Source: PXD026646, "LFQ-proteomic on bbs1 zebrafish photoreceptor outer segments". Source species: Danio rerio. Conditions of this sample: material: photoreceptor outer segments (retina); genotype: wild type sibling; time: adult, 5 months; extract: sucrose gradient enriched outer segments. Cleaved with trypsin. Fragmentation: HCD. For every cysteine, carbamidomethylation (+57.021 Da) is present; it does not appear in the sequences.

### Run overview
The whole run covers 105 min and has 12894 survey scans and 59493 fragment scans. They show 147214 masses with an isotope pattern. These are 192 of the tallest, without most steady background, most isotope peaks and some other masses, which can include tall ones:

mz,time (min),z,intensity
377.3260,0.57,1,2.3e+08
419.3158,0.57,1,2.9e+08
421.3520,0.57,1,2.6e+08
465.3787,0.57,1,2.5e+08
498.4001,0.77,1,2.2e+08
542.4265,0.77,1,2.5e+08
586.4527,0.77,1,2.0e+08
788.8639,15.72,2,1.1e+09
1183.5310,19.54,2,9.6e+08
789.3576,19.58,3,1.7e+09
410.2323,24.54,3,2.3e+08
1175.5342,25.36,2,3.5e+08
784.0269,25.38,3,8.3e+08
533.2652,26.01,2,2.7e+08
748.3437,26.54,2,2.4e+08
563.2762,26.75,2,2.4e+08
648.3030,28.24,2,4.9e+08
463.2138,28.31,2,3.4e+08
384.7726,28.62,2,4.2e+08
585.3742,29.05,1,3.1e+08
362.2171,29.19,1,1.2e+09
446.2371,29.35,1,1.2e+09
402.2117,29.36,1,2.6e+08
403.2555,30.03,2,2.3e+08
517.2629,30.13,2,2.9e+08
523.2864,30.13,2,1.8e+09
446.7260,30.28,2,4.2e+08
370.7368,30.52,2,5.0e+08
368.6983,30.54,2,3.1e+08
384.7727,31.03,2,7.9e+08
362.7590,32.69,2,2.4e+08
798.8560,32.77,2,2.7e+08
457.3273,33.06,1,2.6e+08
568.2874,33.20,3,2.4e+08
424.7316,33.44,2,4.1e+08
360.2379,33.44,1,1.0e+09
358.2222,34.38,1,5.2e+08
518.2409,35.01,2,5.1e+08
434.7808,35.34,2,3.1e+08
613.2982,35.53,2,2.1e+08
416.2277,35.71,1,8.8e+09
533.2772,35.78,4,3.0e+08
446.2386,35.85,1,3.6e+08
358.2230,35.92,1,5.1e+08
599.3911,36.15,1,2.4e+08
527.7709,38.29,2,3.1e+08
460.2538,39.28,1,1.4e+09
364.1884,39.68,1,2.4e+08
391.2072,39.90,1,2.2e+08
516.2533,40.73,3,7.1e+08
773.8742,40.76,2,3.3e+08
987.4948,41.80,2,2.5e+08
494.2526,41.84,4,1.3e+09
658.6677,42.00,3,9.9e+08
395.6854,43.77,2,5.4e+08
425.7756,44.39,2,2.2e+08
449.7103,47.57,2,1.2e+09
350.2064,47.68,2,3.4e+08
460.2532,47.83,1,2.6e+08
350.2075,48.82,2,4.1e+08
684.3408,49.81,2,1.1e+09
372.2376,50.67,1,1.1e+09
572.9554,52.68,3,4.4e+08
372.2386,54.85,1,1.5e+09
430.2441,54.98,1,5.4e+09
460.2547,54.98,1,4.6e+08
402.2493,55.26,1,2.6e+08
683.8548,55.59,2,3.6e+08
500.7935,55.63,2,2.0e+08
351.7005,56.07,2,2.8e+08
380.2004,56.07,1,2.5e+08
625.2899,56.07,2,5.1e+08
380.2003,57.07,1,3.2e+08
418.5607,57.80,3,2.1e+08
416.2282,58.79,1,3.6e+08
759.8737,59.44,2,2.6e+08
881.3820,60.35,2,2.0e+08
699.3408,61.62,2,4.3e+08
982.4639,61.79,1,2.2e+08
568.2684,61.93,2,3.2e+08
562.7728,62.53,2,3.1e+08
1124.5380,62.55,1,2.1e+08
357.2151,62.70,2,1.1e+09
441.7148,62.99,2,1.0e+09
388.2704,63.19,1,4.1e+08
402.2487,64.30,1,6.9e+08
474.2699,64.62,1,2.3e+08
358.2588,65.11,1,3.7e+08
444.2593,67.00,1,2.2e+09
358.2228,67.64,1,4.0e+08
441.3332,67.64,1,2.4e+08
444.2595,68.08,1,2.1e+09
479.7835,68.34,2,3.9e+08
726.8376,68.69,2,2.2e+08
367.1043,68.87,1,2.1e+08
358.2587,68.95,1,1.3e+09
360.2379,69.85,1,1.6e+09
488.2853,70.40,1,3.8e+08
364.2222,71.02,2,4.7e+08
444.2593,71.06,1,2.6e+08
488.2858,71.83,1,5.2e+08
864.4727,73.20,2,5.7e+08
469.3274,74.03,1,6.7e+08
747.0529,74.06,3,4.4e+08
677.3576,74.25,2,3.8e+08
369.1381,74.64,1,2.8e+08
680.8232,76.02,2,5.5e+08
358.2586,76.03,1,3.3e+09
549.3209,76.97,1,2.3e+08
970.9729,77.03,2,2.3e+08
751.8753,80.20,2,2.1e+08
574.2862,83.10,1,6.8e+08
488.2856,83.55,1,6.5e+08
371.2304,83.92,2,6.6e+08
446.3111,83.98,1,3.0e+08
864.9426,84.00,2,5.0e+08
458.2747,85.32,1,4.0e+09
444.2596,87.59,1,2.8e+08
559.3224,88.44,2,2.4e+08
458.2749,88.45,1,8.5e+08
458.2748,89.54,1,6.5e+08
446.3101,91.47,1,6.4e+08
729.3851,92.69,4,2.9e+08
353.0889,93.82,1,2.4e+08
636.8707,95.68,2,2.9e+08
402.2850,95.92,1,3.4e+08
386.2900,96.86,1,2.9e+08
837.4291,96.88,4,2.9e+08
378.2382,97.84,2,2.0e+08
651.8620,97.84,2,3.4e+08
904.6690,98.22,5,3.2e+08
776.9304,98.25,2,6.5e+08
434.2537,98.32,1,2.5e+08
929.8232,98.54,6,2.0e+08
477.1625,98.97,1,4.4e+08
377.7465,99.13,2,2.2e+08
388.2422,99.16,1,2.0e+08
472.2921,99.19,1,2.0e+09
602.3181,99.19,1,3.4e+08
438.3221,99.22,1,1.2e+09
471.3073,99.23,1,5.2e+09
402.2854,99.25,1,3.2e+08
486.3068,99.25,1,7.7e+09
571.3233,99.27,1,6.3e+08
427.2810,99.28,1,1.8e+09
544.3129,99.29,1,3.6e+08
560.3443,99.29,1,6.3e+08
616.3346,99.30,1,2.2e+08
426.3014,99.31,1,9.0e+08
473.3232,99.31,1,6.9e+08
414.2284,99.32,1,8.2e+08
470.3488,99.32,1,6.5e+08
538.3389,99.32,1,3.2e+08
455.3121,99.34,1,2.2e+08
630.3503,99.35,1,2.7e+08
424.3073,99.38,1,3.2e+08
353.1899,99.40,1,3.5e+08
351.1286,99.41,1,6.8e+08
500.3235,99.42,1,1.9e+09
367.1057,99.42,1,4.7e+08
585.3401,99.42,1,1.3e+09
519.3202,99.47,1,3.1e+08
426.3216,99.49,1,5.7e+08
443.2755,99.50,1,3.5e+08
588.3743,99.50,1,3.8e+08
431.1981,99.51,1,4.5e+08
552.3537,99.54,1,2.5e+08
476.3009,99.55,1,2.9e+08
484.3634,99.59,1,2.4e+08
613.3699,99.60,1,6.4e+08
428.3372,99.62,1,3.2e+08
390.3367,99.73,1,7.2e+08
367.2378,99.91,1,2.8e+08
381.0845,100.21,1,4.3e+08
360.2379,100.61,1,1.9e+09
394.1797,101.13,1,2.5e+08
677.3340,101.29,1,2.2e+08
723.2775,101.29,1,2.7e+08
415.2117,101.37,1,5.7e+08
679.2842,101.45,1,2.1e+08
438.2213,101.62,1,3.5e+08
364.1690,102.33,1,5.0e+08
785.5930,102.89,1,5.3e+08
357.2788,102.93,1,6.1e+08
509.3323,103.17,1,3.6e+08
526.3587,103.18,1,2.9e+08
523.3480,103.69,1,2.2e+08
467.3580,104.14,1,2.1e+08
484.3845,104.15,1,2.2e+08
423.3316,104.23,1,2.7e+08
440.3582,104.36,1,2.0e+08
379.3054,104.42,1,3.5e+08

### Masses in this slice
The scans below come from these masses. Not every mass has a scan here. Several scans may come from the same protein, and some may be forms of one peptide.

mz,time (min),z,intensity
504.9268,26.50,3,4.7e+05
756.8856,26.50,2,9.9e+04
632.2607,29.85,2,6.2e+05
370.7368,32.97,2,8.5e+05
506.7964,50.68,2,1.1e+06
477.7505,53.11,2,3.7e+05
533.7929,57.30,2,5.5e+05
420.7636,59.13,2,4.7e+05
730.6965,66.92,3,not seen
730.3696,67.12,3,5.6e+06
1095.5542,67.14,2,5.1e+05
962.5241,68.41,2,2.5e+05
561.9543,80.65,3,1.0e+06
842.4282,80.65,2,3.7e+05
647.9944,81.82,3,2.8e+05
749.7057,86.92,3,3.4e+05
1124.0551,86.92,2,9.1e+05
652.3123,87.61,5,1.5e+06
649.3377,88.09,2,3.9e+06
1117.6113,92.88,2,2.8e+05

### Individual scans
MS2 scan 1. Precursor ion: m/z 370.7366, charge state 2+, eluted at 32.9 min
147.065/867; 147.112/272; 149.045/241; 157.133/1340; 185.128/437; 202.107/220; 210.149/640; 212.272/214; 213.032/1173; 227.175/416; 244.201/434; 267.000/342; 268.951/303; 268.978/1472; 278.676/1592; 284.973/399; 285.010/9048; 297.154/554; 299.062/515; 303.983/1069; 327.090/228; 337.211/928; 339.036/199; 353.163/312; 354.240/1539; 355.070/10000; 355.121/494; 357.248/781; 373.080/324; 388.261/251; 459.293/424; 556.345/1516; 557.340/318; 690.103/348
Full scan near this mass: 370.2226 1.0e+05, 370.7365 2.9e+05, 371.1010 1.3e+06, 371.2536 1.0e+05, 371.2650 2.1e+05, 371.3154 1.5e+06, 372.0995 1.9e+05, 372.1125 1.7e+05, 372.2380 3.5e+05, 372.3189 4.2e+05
Best match: ALPAQLK - fairly high, 90%
Assignments:
- y1, 147.112
- a2, 157.133
- b2, 185.128
- y5++, 278.676
- y3, 388.261
- y4, 459.293
- y5, 556.345

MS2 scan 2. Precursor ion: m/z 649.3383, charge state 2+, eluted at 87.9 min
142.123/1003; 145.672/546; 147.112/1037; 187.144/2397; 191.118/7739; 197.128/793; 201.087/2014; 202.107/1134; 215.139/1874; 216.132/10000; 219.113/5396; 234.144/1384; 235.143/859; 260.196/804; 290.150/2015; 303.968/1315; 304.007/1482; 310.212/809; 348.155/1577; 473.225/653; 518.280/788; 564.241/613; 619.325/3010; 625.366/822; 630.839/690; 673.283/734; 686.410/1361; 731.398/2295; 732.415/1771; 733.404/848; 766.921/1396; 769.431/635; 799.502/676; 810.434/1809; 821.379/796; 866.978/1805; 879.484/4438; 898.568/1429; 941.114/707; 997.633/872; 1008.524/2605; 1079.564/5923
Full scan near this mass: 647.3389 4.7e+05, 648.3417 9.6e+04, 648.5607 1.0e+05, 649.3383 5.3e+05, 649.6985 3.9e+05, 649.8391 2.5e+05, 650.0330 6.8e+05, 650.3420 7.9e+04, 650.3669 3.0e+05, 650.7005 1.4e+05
Best match: AFAEFLTEEIK - high, 99%
Assignments:
- y1, 147.112
- int. LT-CO, 187.144
- a2, 191.118
- int. LT-H2O, 197.128
- int. AE, 201.087
- int. LT, 215.139
- b2, 219.113
- y2, 260.196
- b3, 290.150
- int. FAE, 348.155
- int. LTEE, 473.225
- y4, 518.280
- y5, 619.325
- y6, 732.415
- y7, 879.484
- y8, 1008.524
- y9, 1079.564

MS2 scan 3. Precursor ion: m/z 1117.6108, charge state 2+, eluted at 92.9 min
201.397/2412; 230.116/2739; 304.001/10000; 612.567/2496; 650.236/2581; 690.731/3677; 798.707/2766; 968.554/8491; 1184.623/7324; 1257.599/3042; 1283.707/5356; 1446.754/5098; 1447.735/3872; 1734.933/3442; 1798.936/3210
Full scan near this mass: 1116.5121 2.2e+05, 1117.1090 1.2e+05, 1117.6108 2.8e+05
Best match: ALLTTSSLYVSEPILQSASPR as its M+1 isotope - low, 60%
Assignments:
- y9, 968.554
- y11, 1184.623
- y12, 1283.707
- y13, 1446.754

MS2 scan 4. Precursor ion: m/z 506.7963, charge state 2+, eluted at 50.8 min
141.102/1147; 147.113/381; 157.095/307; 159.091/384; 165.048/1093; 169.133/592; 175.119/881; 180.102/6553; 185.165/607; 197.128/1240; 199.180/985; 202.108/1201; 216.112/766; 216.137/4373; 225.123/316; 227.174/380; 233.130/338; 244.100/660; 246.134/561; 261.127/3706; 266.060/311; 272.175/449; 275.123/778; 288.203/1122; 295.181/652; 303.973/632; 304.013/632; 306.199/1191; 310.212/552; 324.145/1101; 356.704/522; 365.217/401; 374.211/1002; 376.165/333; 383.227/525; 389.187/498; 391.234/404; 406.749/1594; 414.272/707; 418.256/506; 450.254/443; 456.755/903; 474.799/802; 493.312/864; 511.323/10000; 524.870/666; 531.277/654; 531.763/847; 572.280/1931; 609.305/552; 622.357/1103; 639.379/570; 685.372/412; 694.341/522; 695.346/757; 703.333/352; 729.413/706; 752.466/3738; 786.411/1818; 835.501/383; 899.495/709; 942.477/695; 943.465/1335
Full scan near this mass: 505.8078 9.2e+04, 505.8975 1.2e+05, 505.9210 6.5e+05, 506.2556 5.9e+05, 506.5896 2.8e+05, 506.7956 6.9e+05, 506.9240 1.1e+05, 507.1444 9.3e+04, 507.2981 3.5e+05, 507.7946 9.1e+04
Best match: IM[Oxidation]LQPPAVK - high, 99%
Assignments:
- y1, 147.113
- b2-CH4SO, 197.128
- a2, 233.130
- b2, 261.127
- b3-CH4SO, 310.212
- int. PPAV, 365.217
- b3, 374.211
- int. M[Oxidation]LQ, 389.187
- y4, 414.272
- y8-CH4SO++, 418.256
- y8++, 450.254
- parent-CH4SO++, 474.799
- y5, 511.323
- y6-NH3, 622.357
- y6, 639.379
- y7, 752.466
- y8-CH4SO, 835.501
- y8, 899.495

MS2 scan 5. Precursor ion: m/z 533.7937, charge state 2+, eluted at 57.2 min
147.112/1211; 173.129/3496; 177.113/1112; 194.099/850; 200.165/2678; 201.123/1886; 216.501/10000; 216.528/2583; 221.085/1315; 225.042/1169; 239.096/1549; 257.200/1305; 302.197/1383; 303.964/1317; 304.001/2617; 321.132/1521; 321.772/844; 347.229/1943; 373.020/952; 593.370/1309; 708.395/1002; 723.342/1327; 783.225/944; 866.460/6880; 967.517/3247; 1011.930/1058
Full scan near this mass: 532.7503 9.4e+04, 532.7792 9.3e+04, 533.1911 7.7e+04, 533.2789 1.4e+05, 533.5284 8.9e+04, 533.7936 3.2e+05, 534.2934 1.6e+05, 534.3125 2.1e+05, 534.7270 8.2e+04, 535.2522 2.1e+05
Best match: VTGTDFVSLK - fairly high, 95%
Assignments:
- y1, 147.112
- a2, 173.129
- b2, 201.123
- y3, 347.229
- y5, 593.370
- y6, 708.395
- y8, 866.460
- y9, 967.517

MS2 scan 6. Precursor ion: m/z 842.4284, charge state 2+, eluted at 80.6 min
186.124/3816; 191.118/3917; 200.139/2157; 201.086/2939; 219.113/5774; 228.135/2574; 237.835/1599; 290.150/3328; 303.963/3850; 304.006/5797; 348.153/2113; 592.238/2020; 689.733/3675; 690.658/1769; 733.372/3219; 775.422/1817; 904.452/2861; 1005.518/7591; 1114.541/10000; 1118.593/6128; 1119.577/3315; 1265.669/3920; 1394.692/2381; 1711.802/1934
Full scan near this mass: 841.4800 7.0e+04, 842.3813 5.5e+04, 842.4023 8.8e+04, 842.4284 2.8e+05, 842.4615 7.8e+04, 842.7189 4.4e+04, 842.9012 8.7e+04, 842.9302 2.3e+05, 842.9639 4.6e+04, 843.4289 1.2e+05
Compared with scan 2, this peptide measures about 386.18 Da heavier. The peaks in common include that scan's b2 and b3. Shifted by that mass: scan 2's y4 to 904.452 (y7 here), y5 to 1005.518 (y8 here), y6 to 1118.593 (y9 here), y7 to 1265.669 (y10 here), y8 to 1394.692 (y11 here).
Best match: AFAEFLTEEIKEEK - high, 99%
Assignments:
- a2, 191.118
- int. AE, 201.086
- b2, 219.113
- b3, 290.150
- int. FAE, 348.153
- y12++, 733.372
- y6, 775.422
- y7, 904.452
- y8, 1005.518
- y9, 1118.593
- y10, 1265.669
- y11, 1394.692

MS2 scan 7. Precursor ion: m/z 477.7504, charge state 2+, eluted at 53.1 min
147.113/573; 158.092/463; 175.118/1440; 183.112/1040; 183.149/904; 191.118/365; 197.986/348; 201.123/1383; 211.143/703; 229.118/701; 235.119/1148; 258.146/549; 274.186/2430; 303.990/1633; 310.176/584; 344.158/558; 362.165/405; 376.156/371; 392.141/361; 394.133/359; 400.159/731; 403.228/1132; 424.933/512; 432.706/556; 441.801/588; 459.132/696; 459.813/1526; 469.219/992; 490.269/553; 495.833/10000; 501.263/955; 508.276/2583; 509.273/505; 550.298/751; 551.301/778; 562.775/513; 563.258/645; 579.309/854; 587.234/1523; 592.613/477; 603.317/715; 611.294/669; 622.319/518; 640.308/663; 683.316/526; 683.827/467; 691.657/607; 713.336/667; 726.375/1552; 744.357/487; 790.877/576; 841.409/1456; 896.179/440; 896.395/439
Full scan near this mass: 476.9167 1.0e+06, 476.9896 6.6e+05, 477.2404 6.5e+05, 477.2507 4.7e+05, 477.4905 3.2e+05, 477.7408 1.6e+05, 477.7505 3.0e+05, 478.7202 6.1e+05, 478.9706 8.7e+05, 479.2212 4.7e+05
Best match: LDFAPTYK - high, 99%
Assignments:
- y1, 147.113
- a2, 201.123
- b2, 229.118
- y2, 310.176
- y4-H2O, 490.269
- y4, 508.276
- y5, 579.309
- y6, 726.375
- y7, 841.409

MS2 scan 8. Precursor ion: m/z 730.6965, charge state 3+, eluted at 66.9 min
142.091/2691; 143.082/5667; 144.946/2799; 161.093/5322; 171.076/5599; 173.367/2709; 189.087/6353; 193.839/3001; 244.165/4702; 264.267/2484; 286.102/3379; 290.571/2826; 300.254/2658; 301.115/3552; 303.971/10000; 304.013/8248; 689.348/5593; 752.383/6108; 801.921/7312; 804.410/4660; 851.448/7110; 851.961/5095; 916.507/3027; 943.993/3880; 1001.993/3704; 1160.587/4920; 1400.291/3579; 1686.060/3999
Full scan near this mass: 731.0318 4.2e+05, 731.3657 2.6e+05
Best match: STDGQVVTELNEITTN[Deamidated]DKPK - medium, 70%; or STDGQVVTELN[Deamidated]EITTNDKPK - very low, 15%
Assignments (first sequence):
- a2, 161.093
- b2-H2O, 171.076
- b2, 189.087
- y2, 244.165
- b3-H2O, 286.102
- int. DGQ, 301.115
- y13++, 752.383
- y14++, 801.921
- y7, 804.410
- y15++, 851.448
- y17++, 943.993
- y10, 1160.587

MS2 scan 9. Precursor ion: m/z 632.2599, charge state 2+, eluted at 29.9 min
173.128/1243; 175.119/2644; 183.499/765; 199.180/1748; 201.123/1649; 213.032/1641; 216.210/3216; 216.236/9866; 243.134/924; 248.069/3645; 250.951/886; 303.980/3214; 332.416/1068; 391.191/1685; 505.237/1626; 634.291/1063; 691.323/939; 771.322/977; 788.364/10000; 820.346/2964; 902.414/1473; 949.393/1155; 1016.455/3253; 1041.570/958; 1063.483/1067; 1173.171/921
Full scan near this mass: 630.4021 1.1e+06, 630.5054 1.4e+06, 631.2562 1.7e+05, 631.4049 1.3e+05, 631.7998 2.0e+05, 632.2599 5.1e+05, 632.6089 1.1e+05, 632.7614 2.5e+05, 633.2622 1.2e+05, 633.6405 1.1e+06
Best match: SCNNPWNTDR - high, 99%
Assignments:
- y1, 175.119
- b2, 248.069
- y3, 391.191
- y4, 505.237
- y5, 691.323
- y6, 788.364
- y7, 902.414
- y8, 1016.455

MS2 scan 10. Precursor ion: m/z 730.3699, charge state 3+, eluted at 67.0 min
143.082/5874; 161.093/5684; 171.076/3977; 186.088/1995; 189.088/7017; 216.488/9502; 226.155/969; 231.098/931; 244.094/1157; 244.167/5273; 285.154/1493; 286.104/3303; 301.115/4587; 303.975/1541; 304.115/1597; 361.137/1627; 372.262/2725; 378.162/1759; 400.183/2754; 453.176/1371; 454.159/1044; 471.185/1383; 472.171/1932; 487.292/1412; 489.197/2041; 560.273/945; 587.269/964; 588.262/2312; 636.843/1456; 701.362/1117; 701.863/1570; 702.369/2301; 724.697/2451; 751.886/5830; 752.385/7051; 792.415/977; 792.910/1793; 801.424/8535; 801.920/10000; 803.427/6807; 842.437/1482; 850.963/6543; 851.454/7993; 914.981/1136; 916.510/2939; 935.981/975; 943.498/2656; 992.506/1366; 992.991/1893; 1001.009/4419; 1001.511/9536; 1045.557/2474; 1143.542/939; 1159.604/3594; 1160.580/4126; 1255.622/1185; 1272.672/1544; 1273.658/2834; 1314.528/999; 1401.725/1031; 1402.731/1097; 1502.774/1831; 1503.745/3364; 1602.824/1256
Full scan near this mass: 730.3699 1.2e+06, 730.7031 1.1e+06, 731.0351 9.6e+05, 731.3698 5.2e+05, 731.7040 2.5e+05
Best match: STDGQVVTELNEITTNDKPK - high, 99%
Assignments:
- a2, 161.093
- b2-H2O, 171.076
- int. GQ, 186.088
- b2, 189.088
- y2-H2O, 226.155
- int. TE, 231.098
- int. NE, 244.094
- y2, 244.167
- int. GQV, 285.154
- b3-H2O, 286.104
- int. DGQ, 301.115
- b3, 304.115
- b4, 361.137
- y3, 372.262
- int. DGQV, 400.183
- b5-H2O, 471.185
- b5-NH3, 472.171
- y4, 487.292
- b5, 489.197
- a6, 560.273
- b6, 588.262
- y11++, 636.843
- y12++, 701.362
- y12++ isotope, 701.863
- y6, 702.369
- parent-NH3+++, 724.697
- y13++, 751.886
- y13++ isotope, 752.385
- y14-H2O++, 792.415
- y14-NH3++, 792.910
- y14++, 801.424
- y14++ isotope, 801.920
- y7, 803.427
- y15-NH3++, 842.437
- y15++, 850.963
- y16++, 914.981
- y8, 916.510
- y17++, 943.498
- y18-NH3++, 992.506
- y18++, 1001.009
- y18++ isotope, 1001.511
- y9, 1045.557
- y10, 1159.604
- y11, 1272.672
- y12, 1401.725
- y12 isotope, 1402.731
- y13, 1502.774

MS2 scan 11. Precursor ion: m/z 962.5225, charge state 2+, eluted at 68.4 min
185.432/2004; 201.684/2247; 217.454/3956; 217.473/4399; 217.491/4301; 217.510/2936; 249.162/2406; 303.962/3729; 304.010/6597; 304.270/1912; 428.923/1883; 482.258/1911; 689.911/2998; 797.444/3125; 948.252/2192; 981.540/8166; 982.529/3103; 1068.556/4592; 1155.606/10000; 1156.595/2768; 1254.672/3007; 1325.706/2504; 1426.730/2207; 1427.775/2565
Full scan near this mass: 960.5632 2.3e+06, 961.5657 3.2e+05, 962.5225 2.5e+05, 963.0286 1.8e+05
Best match: VLDGLTAVSSPSPSPQLGAK - fairly high, 90%
Assignments:
- y10-H2O++, 482.258
- y8, 797.444
- y10, 981.540
- y11, 1068.556
- y12, 1155.606
- y13, 1254.672
- y14, 1325.706
- y15, 1426.730

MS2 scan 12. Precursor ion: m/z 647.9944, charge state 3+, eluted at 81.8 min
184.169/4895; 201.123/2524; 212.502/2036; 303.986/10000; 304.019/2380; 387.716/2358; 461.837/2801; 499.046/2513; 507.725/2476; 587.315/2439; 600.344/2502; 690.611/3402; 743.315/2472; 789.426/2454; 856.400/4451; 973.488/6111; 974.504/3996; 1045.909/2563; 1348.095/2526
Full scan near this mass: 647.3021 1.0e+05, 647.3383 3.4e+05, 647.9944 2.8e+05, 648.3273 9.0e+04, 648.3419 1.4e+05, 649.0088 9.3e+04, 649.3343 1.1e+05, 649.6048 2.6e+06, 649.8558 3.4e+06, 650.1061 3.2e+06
Best match: QQNWDALIGGDQLVEQK - low, 60%
Assignments:
- y11++, 600.344
- b6, 743.315
- b7, 856.400
- y9, 973.488

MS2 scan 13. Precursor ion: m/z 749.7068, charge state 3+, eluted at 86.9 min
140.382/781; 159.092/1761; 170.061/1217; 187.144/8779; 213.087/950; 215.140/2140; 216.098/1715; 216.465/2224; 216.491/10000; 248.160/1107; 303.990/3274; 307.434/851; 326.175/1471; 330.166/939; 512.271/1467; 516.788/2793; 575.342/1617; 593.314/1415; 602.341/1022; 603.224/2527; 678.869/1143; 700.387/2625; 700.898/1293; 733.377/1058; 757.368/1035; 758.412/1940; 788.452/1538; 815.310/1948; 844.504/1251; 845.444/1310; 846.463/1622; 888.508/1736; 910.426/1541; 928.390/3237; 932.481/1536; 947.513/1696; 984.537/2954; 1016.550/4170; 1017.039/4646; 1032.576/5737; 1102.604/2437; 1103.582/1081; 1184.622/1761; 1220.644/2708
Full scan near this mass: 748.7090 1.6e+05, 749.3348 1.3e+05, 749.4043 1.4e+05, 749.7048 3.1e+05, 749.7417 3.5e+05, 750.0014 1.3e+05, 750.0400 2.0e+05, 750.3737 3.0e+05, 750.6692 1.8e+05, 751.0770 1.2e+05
Best match: SQEEEPDIVSTPNFVVEVTK - fairly high, 90%
Assignments:
- b2, 216.098
- y2, 248.160
- int. EVT, 330.166
- int. PDIVS, 512.271
- y9++, 516.788
- y5, 575.342
- b5, 603.224
- b7, 815.310
- b8, 928.390
- y9, 1032.576
- y11, 1220.644

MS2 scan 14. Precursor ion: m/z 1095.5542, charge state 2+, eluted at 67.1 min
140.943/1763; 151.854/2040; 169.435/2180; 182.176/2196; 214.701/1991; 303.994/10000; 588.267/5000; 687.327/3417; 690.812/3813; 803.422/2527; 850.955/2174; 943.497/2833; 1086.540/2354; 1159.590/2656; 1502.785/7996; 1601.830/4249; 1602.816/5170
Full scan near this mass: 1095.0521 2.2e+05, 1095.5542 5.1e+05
Best match: STDGQVVTELNEITTNDKPK as its M+1 isotope - fairly high, 90%
Assignments:
- b6, 588.267
- b7, 687.327
- y7, 803.422
- y15++, 850.955
- y17++, 943.497
- parent-NH3++, 1086.540
- y10, 1159.590
- y13, 1502.785
- y14, 1601.830

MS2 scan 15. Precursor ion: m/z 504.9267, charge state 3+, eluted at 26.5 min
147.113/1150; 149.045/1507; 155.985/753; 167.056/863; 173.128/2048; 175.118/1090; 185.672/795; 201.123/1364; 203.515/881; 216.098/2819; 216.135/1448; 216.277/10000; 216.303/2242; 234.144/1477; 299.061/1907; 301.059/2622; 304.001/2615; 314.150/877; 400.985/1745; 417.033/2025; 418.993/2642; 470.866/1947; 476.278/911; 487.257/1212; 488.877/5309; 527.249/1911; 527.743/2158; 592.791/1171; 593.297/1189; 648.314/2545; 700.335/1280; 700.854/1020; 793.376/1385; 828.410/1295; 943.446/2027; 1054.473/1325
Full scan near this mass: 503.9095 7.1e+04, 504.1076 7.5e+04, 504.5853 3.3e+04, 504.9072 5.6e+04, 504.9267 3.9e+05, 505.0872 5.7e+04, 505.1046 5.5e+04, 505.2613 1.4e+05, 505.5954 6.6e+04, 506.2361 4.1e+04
Best match: LSQIQDSQHEISK - high, 99%
Assignments:
- y1, 147.113
- a2, 173.128
- b2, 201.123
- y2-H2O, 216.135
- y2, 234.144
- y4, 476.278
- y9-H2O++, 527.249
- y9-NH3++, 527.743
- y10++, 592.791
- y10++ isotope, 593.297
- y11-NH3++, 648.314
- y12++, 700.335
- y7, 828.410
- y8, 943.446
- y9-NH3, 1054.473

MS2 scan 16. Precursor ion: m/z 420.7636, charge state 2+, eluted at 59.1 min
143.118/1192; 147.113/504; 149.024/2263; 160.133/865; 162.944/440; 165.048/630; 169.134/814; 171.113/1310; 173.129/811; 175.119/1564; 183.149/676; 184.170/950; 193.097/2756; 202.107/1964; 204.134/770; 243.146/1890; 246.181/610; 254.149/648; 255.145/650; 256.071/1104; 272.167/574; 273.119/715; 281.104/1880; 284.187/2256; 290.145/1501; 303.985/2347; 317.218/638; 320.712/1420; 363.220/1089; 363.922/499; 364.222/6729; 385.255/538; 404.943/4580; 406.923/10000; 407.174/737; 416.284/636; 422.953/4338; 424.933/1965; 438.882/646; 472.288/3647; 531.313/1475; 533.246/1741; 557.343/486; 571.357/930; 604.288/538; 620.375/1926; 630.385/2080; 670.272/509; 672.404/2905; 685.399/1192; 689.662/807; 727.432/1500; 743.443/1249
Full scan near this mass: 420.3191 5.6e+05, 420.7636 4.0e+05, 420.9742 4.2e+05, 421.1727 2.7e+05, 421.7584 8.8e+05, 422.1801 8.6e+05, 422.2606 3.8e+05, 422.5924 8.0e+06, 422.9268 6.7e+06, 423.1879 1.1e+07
Best match: LPVDVLGK - high, 99%
Assignments:
- y1, 147.113
- a2, 183.149
- y2, 204.134
- y3, 317.218
- y7++, 364.222
- y4, 416.284
- y5, 531.313
- y6, 630.385
- y7, 727.432
Probably co-isolated: VATVSLPR/2 at m/z 421.76, with b2 171.113, y1 175.119, y3 385.255, y4 472.288, y5 571.357, y6 672.404, y7 743.443

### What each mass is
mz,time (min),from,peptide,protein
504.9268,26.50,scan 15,LSQIQDSQHEISK,eps15l1a
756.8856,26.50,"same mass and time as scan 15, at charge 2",LSQIQDSQHEISK,eps15l1a
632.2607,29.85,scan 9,SCNNPWNTDR,slc6a1a
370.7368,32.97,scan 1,ALPAQLK,psmd1
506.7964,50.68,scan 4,IM[Oxidation]LQPPAVK,slc6a1a
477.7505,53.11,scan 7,LDFAPTYK,synj1
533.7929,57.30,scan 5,VTGTDFVSLK,synj1
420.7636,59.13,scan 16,LPVDVLGK,eps15l1a
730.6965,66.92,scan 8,STDGQVVTELNEITTN[Deamidated]DKPK (site uncertain),slc6a1a
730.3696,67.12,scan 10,STDGQVVTELNEITTNDKPK,slc6a1a
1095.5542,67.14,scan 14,STDGQVVTELNEITTNDKPK as its M+1 isotope,slc6a1a
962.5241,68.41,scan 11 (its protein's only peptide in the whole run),VLDGLTAVSSPSPSPQLGAK,stxbp5a (rests on one peptide)
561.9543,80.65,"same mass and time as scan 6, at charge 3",AFAEFLTEEIKEEK,c1qbp
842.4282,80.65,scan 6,AFAEFLTEEIKEEK,c1qbp
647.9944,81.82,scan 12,QQNWDALIGGDQLVEQK (uncertain),"synj1, if the peptide is right"
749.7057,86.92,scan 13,SQEEEPDIVSTPNFVVEVTK,c1qbp
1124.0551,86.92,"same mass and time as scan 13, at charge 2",SQEEEPDIVSTPNFVVEVTK,c1qbp
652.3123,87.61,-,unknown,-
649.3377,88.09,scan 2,AFAEFLTEEIK,c1qbp
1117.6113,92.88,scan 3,ALLTTSSLYVSEPILQSASPR as its M+1 isotope (uncertain),"synj1, if the peptide is right"

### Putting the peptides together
- Scans 2, 6 and 13: 3 peptides of Complement component 1 Q subcomponent-binding protein, mitochondrial (c1qbp, F1R3F7). These scans cover residues 71-84 and 143-162 of its 270 residues.
- Scans 4, 8, 9, 10 and 14: 3 peptides of Transporter (slc6a1a, F1QUY7). These scans cover residues 8-27, 162-171 and 568-576 of its 679 residues.
- Scans 5 and 7: 2 peptides of Synaptojanin-1 (synj1, A0A8M2B1N6). These scans cover residues 98-107 and 783-790 of its 1610 residues. Scans 3 and 12 may belong here too.
- Scans 15 and 16: 2 peptides of Epidermal growth factor receptor substrate 15-like 1 isoform X3 (eps15l1a, A0A8M3AMB5). These scans cover residues 158-165 and 588-600 of its 933 residues.